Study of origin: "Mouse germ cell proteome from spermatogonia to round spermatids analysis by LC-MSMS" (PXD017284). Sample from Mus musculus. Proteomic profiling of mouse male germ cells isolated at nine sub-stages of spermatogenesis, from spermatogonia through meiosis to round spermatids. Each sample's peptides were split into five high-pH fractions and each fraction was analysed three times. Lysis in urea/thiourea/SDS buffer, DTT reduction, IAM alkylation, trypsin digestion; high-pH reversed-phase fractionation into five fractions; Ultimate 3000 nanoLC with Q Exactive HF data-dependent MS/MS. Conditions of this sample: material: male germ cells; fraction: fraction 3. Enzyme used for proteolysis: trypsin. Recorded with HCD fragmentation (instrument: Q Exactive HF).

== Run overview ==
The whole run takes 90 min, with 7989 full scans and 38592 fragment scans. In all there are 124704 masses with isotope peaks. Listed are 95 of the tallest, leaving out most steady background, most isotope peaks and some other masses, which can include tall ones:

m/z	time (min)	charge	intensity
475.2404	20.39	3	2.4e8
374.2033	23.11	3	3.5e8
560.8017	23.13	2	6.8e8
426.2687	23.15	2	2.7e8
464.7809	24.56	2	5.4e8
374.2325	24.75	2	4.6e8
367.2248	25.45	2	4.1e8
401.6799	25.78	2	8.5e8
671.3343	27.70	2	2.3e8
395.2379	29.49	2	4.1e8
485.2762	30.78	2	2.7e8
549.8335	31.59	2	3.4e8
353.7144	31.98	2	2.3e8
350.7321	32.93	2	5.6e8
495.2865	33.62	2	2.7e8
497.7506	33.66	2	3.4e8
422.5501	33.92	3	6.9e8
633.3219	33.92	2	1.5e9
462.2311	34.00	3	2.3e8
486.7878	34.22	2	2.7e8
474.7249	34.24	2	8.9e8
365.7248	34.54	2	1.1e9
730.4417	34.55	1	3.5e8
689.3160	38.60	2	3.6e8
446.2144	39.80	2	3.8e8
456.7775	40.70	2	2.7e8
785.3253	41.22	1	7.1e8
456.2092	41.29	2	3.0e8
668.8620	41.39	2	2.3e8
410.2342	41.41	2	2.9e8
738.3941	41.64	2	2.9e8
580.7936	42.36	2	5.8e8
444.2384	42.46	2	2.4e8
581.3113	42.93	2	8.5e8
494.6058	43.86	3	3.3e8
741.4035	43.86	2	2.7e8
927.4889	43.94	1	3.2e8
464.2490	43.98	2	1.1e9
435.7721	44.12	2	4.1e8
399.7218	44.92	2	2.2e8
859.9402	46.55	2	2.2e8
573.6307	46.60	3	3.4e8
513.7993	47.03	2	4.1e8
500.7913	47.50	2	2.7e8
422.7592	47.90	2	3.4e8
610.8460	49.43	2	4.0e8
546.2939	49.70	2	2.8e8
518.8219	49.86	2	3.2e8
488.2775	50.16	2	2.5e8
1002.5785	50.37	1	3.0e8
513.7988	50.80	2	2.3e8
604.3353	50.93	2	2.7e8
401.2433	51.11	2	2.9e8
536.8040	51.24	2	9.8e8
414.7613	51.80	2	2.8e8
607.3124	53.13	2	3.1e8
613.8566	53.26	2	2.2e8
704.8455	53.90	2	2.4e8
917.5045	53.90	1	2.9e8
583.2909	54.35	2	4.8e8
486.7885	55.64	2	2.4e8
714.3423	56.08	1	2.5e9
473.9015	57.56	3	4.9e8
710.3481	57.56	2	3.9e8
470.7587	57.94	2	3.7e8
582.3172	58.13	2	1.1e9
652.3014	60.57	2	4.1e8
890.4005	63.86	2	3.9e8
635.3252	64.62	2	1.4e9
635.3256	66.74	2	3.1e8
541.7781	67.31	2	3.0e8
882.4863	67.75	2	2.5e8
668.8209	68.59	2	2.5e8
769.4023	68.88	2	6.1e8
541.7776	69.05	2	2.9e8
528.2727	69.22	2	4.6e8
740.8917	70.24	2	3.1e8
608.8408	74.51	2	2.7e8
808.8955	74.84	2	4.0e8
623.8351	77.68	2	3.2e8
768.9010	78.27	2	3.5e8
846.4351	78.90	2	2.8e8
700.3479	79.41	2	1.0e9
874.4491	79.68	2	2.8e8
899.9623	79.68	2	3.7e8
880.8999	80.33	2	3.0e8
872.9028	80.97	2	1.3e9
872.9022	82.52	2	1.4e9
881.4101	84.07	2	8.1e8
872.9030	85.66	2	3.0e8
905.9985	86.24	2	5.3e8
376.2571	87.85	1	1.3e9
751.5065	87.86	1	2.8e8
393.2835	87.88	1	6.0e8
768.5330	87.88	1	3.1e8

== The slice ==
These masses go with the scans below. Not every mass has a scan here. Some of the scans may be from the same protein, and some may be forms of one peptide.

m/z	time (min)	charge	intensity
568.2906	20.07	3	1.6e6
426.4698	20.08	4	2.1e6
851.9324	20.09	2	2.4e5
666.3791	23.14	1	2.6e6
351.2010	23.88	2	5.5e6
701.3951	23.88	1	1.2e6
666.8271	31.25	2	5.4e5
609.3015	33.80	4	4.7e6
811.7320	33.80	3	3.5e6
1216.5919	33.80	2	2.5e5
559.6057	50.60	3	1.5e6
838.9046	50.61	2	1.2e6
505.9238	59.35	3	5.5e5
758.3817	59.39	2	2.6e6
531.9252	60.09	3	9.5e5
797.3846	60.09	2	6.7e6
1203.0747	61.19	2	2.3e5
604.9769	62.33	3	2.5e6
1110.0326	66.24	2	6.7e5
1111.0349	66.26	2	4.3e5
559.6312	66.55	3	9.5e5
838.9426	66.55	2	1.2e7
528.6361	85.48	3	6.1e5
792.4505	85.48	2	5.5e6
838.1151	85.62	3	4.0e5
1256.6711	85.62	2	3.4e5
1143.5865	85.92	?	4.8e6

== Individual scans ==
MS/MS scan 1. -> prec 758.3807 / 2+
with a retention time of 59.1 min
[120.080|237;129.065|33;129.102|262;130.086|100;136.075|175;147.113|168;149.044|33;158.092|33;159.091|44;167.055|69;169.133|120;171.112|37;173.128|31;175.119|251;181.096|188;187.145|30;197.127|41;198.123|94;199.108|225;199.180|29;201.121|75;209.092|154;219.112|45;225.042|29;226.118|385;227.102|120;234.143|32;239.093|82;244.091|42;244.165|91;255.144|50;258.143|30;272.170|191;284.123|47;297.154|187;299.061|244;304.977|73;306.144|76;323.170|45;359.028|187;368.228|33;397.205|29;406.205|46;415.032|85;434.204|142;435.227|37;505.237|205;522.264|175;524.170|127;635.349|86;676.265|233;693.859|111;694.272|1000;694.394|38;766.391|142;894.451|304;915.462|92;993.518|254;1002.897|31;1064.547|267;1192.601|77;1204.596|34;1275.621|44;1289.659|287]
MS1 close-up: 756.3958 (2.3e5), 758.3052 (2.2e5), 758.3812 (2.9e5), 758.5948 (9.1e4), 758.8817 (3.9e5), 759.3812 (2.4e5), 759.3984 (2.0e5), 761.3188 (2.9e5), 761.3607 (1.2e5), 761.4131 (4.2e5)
Labelled peaks:
226.118,int(PQ)
894.451,y7+
1289.659,y11+
1064.547,y9+
993.518,y8+
175.119,y1+
199.108,a2+
505.237,b5-H2O+
272.170,y2+
297.154,int(PQA)
136.075,Y immonium
522.264,y4+
209.092,b2-H2O+
766.391,y6+
434.204,b4-H2O+
227.102,b2+
693.859,y12++
198.123,int(PQ-CO)
635.349,y5+
1192.601,y10+
306.144,b3-H2O+
201.121,int(LS)
255.144,y2-NH3+
323.170,int(PPQ)
435.227,y3+
171.112,int(AV)
158.092,y1-NH3+
173.128,int(LS-CO)
Candidate peptides:
* EPPQAVQMLSYPR [0.99]

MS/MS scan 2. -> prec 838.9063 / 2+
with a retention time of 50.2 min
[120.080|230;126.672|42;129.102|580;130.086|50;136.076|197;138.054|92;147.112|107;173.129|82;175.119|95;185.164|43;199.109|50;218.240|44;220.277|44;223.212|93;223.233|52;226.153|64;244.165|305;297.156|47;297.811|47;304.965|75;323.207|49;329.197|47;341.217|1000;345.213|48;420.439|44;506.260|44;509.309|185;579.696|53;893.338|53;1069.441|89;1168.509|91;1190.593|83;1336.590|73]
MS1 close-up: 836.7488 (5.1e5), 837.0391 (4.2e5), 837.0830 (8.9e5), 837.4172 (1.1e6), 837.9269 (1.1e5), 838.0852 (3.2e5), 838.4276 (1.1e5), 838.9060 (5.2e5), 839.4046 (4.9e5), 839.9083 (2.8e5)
Labelled peaks:
341.217,y3+
129.102,y1-H2O+
244.165,y2+
120.080,F immonium
509.309,y5+
147.112,y1+
1168.509,b10+
1069.441,b9+
1336.590,b12+
226.153,y2-H2O+
130.086,y1-NH3+
323.207,y3-H2O+
329.197,b3-H2O+
Candidate peptides:
* KFAFDAC[+57.0215]NDVPAPPK [0.90]

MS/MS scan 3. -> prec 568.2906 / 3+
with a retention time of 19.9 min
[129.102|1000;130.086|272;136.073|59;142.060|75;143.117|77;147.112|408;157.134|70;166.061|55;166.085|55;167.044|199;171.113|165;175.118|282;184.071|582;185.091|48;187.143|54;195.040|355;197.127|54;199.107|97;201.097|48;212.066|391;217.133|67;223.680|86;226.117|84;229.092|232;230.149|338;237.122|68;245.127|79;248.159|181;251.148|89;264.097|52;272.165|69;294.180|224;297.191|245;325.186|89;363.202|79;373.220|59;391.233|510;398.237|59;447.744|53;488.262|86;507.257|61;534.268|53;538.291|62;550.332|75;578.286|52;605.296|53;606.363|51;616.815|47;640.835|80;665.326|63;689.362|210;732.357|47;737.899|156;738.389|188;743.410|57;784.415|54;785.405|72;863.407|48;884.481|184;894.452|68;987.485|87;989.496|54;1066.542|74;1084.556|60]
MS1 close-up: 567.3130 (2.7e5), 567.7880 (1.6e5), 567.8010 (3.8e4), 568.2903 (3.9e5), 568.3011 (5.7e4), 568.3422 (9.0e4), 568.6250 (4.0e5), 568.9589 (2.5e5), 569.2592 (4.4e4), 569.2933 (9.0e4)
Labelled peaks:
129.102,y1-H2O+
391.233,y3+
147.112,y1+
212.066,b2-NH3+
130.086,y1-NH3+
229.092,b2+
294.180,y2+
689.362,y12++
737.899,y13++
640.835,y11++
363.202,y6-H2O++
1066.542,y9+
373.220,y3-H2O+
743.410,y6+
606.363,y5+
201.097,a2+
Candidate peptides:
* NNPPTLEGHHSKPFK [0.99]

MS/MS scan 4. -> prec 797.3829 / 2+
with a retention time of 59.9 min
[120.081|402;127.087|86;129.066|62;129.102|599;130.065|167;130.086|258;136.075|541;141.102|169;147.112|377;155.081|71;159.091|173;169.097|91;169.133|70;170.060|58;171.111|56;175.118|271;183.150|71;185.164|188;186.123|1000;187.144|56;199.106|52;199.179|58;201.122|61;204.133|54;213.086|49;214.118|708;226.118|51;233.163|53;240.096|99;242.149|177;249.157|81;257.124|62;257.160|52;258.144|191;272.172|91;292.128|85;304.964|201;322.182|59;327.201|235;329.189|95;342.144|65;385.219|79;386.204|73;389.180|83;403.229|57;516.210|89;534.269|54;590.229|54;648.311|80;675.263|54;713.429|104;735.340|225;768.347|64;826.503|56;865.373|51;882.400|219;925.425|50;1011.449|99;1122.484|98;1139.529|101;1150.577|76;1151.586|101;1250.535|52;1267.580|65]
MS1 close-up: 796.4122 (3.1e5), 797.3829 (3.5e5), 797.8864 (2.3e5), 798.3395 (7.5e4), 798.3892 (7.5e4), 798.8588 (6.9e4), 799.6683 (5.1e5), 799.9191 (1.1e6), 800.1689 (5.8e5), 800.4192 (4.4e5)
Labelled peaks:
186.123,a2+
214.118,b2+
129.102,y1-H2O+
120.081,F immonium
147.112,y1+
130.086,y1-NH3+
327.201,b3+
735.340,y6+
258.144,y2-NH3+
242.149,int(LQ)
1011.449,y8+
1122.484,y9-NH3+
648.311,y5+
385.219,y3-H2O+
386.204,y3-NH3+
1267.580,y10+
257.124,int(QQ)
403.229,y3+
534.269,y4+
1250.535,y10-NH3+
257.160,y2-H2O+
Candidate peptides:
* NVLQQEFSNMQQK [0.99]

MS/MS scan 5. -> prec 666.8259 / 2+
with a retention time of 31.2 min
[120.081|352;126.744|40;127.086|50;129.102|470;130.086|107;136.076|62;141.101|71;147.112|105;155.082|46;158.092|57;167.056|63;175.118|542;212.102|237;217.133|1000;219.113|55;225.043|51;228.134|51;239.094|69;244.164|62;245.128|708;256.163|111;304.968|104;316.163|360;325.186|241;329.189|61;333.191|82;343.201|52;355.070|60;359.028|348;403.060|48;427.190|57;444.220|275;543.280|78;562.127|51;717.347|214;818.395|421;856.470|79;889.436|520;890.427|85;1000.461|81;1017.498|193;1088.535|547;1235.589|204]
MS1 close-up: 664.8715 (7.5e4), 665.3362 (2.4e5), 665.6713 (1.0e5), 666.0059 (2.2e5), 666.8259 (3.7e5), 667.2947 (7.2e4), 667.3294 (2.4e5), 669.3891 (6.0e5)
Labelled peaks:
217.133,a2+
245.128,b2+
1088.535,y11+
175.118,y1+
889.436,b9+
818.395,y8+
316.163,b3+
120.081,F immonium
444.220,b4+
717.347,y7+
1235.589,y12+
1017.498,y10+
1000.461,y10-NH3+
543.280,y5+
427.190,b4-NH3+
158.092,y1-NH3+
219.113,int(FA)
127.086,int(GP-CO)
155.082,int(GP)
Candidate peptides:
* PFAQATSSVGPDR [0.99]

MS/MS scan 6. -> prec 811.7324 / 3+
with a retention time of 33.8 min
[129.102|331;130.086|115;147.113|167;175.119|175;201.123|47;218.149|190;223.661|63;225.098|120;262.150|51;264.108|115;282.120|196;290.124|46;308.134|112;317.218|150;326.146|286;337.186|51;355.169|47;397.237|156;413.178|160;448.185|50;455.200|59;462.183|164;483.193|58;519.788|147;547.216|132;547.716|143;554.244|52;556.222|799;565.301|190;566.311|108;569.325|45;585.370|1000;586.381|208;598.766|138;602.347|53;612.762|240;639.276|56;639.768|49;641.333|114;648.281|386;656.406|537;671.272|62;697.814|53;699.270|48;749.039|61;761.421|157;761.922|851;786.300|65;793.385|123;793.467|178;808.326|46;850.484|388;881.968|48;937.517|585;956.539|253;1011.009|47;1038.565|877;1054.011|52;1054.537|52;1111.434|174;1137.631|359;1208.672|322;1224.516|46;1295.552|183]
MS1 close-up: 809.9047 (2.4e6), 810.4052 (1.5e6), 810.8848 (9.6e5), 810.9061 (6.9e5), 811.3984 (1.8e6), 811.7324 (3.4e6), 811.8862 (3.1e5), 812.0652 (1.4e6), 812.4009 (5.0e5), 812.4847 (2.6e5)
Labelled peaks:
585.370,y5+
1038.565,y10+
556.222,b11++
937.517,y9+
656.406,y6+
850.484,y8+
648.281,b13++
1137.631,y11+
1208.672,y12+
326.146,b3+
612.762,b12++
282.120,int(HSG)
1295.552,b13+
793.467,y7+
175.119,y1+
1111.434,b11+
413.178,b4+
397.237,y7++
519.788,y10++
547.716,b11-NH3++
547.216,b11-H2O++
225.098,int(HS)
264.108,int(HSG-H2O)
308.134,b3-H2O+
671.272,b7+
639.276,b13-H2O++
697.814,b14++
262.150,y2+
448.185,b9++
639.768,b13-NH3++
201.123,int(VT)
1224.516,b12+
808.326,b8+
569.325,y11++
Candidate peptides:
* STHSGSNHSTDIAVTSGHAPLLSR with an M+1 precursor [0.99]

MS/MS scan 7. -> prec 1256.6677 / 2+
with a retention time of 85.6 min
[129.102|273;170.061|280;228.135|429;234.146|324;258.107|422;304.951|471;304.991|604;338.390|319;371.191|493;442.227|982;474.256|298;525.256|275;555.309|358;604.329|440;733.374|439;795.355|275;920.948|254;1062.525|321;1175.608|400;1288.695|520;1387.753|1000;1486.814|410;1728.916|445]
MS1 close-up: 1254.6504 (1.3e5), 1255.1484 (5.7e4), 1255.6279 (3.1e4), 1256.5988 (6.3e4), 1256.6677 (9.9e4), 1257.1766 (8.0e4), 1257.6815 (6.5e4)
Labelled peaks:
1387.753,y12+
442.227,b4+
1288.695,y11+
371.191,int(LQE)
1728.916,y15+
604.329,y5+
733.374,y6+
228.135,int(QV)
258.107,int(QE)
1486.814,y13+
1175.608,y10+
555.309,b5+
234.146,y2+
1062.525,y9+
129.102,y1-H2O+
Candidate peptides:
* ALQELTQNQVVLLDTLEQEISK [0.99]

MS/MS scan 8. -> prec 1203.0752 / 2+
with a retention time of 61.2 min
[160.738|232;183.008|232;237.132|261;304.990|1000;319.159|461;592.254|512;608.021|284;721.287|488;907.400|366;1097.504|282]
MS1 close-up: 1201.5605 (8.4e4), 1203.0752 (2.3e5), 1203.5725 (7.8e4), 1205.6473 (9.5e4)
Labelled peaks:
592.254,y6+
721.287,y7+
319.159,y3+
907.400,y9+
Candidate peptides:
* VLPSGIGHTTNC[+57.0215]FLSVEGTDGDK with an M+1 precursor [0.60]

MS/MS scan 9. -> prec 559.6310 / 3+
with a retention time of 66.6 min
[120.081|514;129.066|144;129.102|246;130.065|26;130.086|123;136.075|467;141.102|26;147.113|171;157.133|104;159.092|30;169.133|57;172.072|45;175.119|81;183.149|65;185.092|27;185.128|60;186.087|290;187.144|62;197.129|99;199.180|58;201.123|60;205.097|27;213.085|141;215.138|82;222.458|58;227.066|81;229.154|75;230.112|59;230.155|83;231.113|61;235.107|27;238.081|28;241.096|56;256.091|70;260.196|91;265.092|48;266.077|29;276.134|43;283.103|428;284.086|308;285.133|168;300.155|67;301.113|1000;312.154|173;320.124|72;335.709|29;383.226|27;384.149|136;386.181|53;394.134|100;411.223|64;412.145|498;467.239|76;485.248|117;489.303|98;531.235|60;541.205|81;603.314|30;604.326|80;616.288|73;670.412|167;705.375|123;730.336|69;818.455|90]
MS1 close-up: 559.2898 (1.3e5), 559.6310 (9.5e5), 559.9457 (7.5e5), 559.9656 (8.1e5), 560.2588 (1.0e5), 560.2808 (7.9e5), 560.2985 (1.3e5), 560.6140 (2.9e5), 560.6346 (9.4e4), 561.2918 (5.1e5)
Labelled peaks:
120.081,F immonium
129.102,y1-H2O+
147.113,y1+
130.086,y1-NH3+
705.375,y6+
157.133,a2+
489.303,y4+
260.196,y2+
818.455,y7+
604.326,y5+
300.155,b3+
185.128,b2+
603.314,b6+
Candidate peptides:
* LADFGVAGQLTDTQIK [0.99]
Looks chimeric with: HFTVMNYDPDVVLK (3+), giving b2+ 285.133, b3+ 386.181, b4+ 485.248, b5+ 616.288, y6+ 670.412, b6+ 730.336

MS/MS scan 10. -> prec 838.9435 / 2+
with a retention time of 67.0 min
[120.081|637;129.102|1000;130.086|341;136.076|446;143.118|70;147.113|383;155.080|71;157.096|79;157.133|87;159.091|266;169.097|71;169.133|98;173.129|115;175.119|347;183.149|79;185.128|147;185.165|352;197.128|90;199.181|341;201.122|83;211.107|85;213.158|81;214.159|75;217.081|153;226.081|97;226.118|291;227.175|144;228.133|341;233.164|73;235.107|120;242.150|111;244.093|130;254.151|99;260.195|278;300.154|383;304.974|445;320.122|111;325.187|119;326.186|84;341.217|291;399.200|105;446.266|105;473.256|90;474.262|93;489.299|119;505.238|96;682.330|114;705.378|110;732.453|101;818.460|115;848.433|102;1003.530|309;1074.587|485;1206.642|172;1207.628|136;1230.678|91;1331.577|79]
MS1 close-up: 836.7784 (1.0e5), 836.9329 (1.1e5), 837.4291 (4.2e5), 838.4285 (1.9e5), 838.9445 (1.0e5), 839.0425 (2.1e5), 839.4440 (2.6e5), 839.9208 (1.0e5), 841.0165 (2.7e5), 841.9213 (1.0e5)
Same neutral mass as scan 9, in a different charge state and at about the same time. The peaks in common include scan 9's b2+, b3+, y1+, y2+, y4+, y6+ and y7+.
Labelled peaks:
129.102,y1-H2O+
120.081,F immonium
1074.587,y10+
147.113,y1+
300.154,b3+
228.133,int(GVA)
130.086,y1-NH3+
1003.530,y9+
260.195,y2+
185.128,b2+
489.299,y4+
818.460,y7+
320.122,int(DFG)
705.378,y6+
1230.678,y12+
157.133,a2+
Candidate peptides:
* LADFGVAGQLTDTQIK [0.99]

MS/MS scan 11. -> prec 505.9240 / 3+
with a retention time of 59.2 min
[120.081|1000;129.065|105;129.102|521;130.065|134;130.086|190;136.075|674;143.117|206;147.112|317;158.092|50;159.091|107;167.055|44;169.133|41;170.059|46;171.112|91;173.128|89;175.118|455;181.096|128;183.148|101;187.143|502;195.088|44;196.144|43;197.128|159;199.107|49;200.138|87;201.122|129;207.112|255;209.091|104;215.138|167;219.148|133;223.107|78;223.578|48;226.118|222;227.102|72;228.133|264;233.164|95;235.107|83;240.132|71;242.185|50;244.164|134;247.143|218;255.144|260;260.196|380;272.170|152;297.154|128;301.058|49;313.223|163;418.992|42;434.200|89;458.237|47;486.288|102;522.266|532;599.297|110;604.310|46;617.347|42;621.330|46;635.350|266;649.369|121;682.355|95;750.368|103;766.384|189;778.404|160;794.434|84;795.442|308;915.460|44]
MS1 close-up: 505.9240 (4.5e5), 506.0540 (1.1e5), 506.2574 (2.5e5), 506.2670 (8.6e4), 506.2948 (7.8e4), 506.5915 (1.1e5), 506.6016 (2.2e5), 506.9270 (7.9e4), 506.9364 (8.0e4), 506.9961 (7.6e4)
Same neutral mass as scan 1, at another charge and at about the same time. Shared peaks include scan 1's b2+, y1+, y2+, y4+, y5+ and y6+.
Labelled peaks:
136.075,Y immonium
522.266,y4+
175.118,y1+
635.350,y5+
255.144,y2-NH3+
766.384,y6+
272.170,y2+
297.154,int(PQA)
209.091,b2-H2O+
750.368,b7+
434.200,b4-H2O+
227.102,b2+
158.092,y1-NH3+
199.107,a2+
621.330,int(PPQAVQ)
604.310,b6-H2O+
Candidate peptides:
* EPPQAVQMLSYPR [0.99]

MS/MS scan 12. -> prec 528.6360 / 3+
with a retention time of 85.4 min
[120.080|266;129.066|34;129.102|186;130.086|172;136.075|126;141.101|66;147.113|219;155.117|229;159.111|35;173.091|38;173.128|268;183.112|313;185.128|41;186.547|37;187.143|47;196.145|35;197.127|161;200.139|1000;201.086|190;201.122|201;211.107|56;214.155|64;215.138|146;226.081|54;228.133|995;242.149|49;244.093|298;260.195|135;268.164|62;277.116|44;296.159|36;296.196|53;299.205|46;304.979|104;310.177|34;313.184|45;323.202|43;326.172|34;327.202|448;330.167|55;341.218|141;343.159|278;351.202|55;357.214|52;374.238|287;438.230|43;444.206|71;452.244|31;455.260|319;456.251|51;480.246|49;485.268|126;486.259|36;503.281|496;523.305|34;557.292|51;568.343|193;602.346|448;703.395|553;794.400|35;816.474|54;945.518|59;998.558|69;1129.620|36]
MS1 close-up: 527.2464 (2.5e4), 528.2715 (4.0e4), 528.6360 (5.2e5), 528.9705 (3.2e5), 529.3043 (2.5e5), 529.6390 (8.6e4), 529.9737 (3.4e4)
Labelled peaks:
200.139,a2+
228.133,b2+
703.395,y6+
503.281,y4+
602.346,y5+
327.202,b3+
455.260,b4+
183.112,int(TV-H2O)
244.093,int(EN)
374.238,y3+
343.159,int(VEN)
173.128,int(TV-CO)
147.113,y1+
201.122,int(TV)
568.343,b5+
201.086,int(AE)
129.102,y1-H2O+
130.086,y1-NH3+
197.127,int(LT-H2O)
215.138,int(LT)
341.218,int(LVQ)
260.195,y2+
485.268,y4-H2O+
444.206,int(TVEN)
998.558,y9-H2O+
214.155,int(QI-CO)
945.518,y8+
211.107,b2-NH3+
330.167,int(TVE)
816.474,y7+
226.081,int(EN-H2O)
357.214,y3-NH3+
242.149,int(QI)
187.143,int(LT-CO)
299.205,a3+
313.184,int(QIA)
438.230,b4-NH3+
185.128,int(IA)
173.091,int(AE-CO)
486.259,y4-NH3+
310.177,b3-NH3+
Candidate peptides:
* NLVQIAELTVENIK [0.99]

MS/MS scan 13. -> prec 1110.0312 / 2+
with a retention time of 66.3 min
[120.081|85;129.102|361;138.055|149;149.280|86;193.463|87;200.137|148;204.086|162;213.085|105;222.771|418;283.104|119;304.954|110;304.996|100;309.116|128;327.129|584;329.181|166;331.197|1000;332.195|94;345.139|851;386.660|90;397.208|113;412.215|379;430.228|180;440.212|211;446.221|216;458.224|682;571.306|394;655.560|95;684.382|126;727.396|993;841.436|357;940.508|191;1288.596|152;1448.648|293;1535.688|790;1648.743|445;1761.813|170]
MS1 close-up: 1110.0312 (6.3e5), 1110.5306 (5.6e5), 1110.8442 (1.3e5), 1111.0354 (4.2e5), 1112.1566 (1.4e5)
Labelled peaks:
331.197,y3+
727.396,y7+
345.139,b3+
1535.688,y14+
458.224,b4+
327.129,b3-H2O+
1648.743,y15+
571.306,b5+
129.102,y1-H2O+
841.436,y8+
1448.648,y13+
446.221,y4+
440.212,b4-H2O+
940.508,y9+
430.228,a4+
329.181,int(TNI)
1288.596,y12+
684.382,b6+
397.208,int(PALD)
213.085,b2-H2O+
Candidate peptides:
* ETNILLSC[+57.0215]TC[+57.0215]SVNPALDPSK [0.99]

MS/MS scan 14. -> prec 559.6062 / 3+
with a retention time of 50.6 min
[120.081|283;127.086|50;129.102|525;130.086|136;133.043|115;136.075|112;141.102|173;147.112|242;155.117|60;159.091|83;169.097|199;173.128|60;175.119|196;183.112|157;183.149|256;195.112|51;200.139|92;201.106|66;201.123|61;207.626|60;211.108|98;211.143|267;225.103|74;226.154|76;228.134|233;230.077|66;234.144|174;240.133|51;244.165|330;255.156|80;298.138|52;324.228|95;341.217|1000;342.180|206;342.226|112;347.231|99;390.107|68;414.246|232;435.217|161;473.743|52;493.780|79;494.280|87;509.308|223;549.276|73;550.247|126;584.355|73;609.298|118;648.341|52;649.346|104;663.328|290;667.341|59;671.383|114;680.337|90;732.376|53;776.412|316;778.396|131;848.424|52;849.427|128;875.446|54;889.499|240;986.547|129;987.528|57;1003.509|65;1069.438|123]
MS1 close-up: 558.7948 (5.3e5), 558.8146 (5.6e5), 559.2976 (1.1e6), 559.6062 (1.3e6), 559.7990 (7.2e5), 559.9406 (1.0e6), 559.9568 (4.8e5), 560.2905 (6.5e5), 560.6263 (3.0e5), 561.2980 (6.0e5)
Same neutral mass as scan 2, at another charge and at about the same time. Recurring here: that scan's b9+, y1+, y2+, y3+ and y5+.
Labelled peaks:
341.217,y3+
129.102,y1-H2O+
244.165,y2+
120.081,F immonium
147.112,y1+
509.308,y5+
130.086,y1-NH3+
1069.438,b9+
609.298,b5+
133.043,C(cam) immonium
680.337,b6+
494.280,b4+
255.156,y5++
226.154,y2-H2O+
390.107,int(C[+57.0215]ND)
Candidate peptides:
* KFAFDAC[+57.0215]NDVPAPPK [0.99]

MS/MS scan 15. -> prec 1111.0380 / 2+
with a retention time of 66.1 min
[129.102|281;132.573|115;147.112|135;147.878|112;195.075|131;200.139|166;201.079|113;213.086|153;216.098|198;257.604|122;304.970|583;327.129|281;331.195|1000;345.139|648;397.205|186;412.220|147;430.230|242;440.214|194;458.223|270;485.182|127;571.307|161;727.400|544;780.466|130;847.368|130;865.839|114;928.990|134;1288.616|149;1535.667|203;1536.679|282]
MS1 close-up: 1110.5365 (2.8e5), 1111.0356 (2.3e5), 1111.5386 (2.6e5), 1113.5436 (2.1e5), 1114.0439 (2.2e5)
Labelled peaks:
331.195,y3+
345.139,b3+
727.400,y7+
1536.679,y14+ iso1
129.102,y1-H2O+
327.129,b3-H2O+
458.223,b4+
430.230,a4+
1535.667,y14+
216.098,int(TN)
440.214,b4-H2O+
397.205,int(PALD)
571.307,b5+
213.086,b2-H2O+
1288.616,y12+
147.112,y1+
Candidate peptides:
* ETNILLSC[+57.0215]TC[+57.0215]SVNPALDPSK with an M+2 precursor [0.90]

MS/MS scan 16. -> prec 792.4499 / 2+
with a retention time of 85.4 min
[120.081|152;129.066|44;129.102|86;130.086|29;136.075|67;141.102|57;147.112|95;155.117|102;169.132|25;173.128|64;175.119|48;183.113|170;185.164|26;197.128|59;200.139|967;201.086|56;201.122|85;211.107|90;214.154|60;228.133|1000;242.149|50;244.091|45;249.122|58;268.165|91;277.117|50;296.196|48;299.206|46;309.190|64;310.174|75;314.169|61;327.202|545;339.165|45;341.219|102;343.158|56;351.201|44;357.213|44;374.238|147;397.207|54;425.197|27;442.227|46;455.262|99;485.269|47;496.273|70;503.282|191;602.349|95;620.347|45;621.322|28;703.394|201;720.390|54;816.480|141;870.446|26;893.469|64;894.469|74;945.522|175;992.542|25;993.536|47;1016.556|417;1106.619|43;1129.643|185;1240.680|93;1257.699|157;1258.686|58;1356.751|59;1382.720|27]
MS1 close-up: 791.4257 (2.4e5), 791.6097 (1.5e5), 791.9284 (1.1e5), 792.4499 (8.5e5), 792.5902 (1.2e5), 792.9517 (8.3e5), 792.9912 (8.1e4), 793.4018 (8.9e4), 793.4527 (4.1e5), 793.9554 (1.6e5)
Same neutral mass as scan 12, at another charge and at about the same time. Shared peaks include that scan's b4+, y1+, y3+, y4+, y5+, y6+, y7+ and y8+.
Labelled peaks:
228.133,b2+
200.139,a2+
327.202,b3+
1016.556,y9+
703.394,y6+
503.282,y4+
1129.643,y10+
945.522,y8+
183.113,int(TV-H2O)
1257.699,y11+
374.238,y3+
816.480,y7+
341.219,int(LVQ)
455.262,b4+
602.349,y5+
147.112,y1+
1240.680,y11-NH3+
211.107,b2-NH3+
129.102,y1-H2O+
201.122,int(TV)
310.174,b3-NH3+
309.190,b3-H2O+
173.128,int(TV-CO)
314.169,int(IAE)
214.154,int(QI-CO)
201.086,int(AE)
343.158,int(VEN)
242.149,int(QI)
485.269,y4-H2O+
299.206,a3+
442.227,int(QIAE)
244.091,int(EN)
620.347,y11-H2O++
357.213,y3-NH3+
130.086,y1-NH3+
Candidate peptides:
* NLVQIAELTVENIK [0.99]

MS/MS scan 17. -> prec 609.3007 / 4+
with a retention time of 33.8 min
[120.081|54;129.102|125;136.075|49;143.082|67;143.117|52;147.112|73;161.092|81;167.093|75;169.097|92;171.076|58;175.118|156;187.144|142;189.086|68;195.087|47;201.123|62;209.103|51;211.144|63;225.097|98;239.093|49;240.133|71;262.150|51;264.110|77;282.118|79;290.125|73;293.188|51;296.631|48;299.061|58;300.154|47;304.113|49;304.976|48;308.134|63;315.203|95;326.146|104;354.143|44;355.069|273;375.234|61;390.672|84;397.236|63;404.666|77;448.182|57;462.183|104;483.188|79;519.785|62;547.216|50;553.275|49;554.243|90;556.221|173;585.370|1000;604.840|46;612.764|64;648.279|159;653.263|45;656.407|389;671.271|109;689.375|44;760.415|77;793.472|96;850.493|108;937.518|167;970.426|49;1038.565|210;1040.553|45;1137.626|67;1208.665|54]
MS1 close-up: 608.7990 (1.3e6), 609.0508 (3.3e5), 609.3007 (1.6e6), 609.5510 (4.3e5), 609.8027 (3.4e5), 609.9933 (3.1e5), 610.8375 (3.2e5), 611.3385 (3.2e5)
Labelled peaks:
585.370,y5+
656.407,y6+
1038.565,y10+
556.221,b11++
937.518,y9+
648.279,b13++
175.118,y1+
671.271,b7+
850.493,y8+
326.146,b3+
225.097,int(HS)
793.472,y7+
169.097,int(AP)
161.092,a2+
282.118,int(HSG)
264.110,int(HSG-H2O)
404.666,b8++
760.415,y15-H2O++
167.093,int(GH-CO)
189.086,b2+
1137.626,y11+
612.764,b12++
211.144,int(PL)
397.236,y7++
308.134,b3-H2O+
201.123,int(VT)
519.785,y10++
375.234,y3+
171.076,b2-H2O+
448.182,b9++
1208.665,y12+
209.103,int(HA)
262.150,y2+
293.188,y5++
547.216,b11-H2O++
304.113,int(STD)
300.154,int(DIA)
195.087,int(GH)
604.840,y12++
653.263,b7-H2O+
Candidate peptides:
* STHSGSNHSTDIAVTSGHAPLLSR with an M+2 precursor [0.99]

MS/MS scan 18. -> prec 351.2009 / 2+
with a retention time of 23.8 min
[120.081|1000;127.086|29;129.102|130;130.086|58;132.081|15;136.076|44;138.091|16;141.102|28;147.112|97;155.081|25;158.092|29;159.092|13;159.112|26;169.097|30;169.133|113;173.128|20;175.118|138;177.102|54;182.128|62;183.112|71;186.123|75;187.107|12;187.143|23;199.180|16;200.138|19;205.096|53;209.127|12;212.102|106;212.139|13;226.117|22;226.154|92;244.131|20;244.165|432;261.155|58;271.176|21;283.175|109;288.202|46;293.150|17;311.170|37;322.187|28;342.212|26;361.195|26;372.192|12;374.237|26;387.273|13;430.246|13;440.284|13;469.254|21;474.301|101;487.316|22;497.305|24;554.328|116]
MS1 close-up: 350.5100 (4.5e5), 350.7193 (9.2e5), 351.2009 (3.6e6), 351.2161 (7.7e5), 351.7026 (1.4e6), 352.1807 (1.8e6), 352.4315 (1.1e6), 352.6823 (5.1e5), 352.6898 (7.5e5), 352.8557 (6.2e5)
Labelled peaks:
120.081,F immonium
244.165,y2+
129.102,y1-H2O+
554.328,y6+
212.102,int(GGP)
147.112,y1+
226.154,y2-H2O+
130.086,y1-NH3+
177.102,a2+
205.096,b2+
311.170,int(GGPV)
127.086,int(GP-CO)
155.081,int(GP)
497.305,y5+
440.284,y4+
Candidate peptides:
* FGGPVPK [0.99]

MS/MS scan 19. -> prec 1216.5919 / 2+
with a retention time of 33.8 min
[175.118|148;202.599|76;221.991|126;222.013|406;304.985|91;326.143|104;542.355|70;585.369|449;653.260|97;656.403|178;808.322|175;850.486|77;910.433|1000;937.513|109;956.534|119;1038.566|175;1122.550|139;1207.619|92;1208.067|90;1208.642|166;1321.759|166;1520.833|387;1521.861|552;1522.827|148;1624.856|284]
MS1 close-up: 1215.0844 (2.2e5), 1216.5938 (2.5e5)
Labelled peaks:
585.369,y5+
1624.856,y16+
656.403,y6+
1038.566,y10+
808.322,b8+
1321.759,y13+
175.118,y1+
1122.550,y22++
937.513,y9+
326.143,b3+
653.260,b7-H2O+
1208.067,precursor-NH3++
850.486,y8+
Candidate peptides:
* STHSGSNHSTDIAVTSGHAPLLSR [0.90]

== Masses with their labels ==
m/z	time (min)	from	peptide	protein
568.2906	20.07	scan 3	NNPPTLEGHHSKPFK	Stk25
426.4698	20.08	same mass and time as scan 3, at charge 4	NNPPTLEGHHSKPFK	Stk25
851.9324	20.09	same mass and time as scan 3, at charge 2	NNPPTLEGHHSKPFK	Stk25
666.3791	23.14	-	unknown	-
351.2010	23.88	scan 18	FGGPVPK	Predicted gene, 61610 (A0ABA7IXF1)
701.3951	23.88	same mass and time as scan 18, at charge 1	FGGPVPK	Predicted gene, 61610 (A0ABA7IXF1)
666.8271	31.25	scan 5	PFAQATSSVGPDR	Safb (or a close relative)
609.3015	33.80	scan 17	STHSGSNHSTDIAVTSGHAPLLSR with an M+2 precursor	Predicted gene, 61610 (A0ABA7IXF1)
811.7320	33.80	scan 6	STHSGSNHSTDIAVTSGHAPLLSR with an M+1 precursor	Predicted gene, 61610 (A0ABA7IXF1)
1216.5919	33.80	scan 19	STHSGSNHSTDIAVTSGHAPLLSR	Predicted gene, 61610 (A0ABA7IXF1)
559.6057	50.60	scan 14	KFAFDAC[+57.0215]NDVPAPPK	Safb (or a close relative)
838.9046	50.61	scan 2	KFAFDAC[+57.0215]NDVPAPPK	Safb (or a close relative)
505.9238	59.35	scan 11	EPPQAVQMLSYPR	Predicted gene, 61610 (A0ABA7IXF1)
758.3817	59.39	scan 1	EPPQAVQMLSYPR	Predicted gene, 61610 (A0ABA7IXF1)
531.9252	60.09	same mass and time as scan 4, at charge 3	NVLQQEFSNMQQK	Predicted gene, 61610 (A0ABA7IXF1)
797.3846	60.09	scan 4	NVLQQEFSNMQQK	Predicted gene, 61610 (A0ABA7IXF1)
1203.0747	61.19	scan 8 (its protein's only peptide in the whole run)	VLPSGIGHTTNC[+57.0215]FLSVEGTDGDK with an M+1 precursor (uncertain)	Mfn1, if the peptide is right (rests on one peptide)
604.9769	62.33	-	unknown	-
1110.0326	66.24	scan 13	ETNILLSC[+57.0215]TC[+57.0215]SVNPALDPSK	Predicted gene, 61610 (A0ABA7IXF1)
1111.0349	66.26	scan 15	ETNILLSC[+57.0215]TC[+57.0215]SVNPALDPSK with an M+2 precursor	Predicted gene, 61610 (A0ABA7IXF1)
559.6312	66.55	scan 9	LADFGVAGQLTDTQIK	Stk25 (or a close relative)
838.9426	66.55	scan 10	LADFGVAGQLTDTQIK	Stk25 (or a close relative)
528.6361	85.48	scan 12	NLVQIAELTVENIK	Predicted gene, 61610 (A0ABA7IXF1)
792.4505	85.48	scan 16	NLVQIAELTVENIK	Predicted gene, 61610 (A0ABA7IXF1)
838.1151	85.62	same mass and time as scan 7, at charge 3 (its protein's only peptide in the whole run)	ALQELTQNQVVLLDTLEQEISK	Bloc1s6 (rests on one peptide)
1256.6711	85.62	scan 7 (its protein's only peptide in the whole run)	ALQELTQNQVVLLDTLEQEISK	Bloc1s6 (rests on one peptide)
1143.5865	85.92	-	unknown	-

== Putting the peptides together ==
- Scans 1, 4, 6, 11, 12, 13, 15, 16, 17, 18 and 19: 6 peptides of Predicted gene, 61610 (Gm61610, A0ABA7IXF1). These scans cover residues 75-81, 145-171, 218-230, 287-306 and 394-417 of its 456 residues.
- Scans 2, 5 and 14: 2 peptides of Scaffold attachment factor B1 (Safb, D3YXK2). These scans cover residues 240-252 and 378-392 of its 937 residues. Each could also come from a close relative.
- Scans 3, 9 and 10: 2 peptides of Serine/threonine-protein kinase 25 (Stk25, Q9Z2W1). These scans cover residues 156-171 and 230-244 of its 426 residues. 1 of the peptides could also come from a close relative.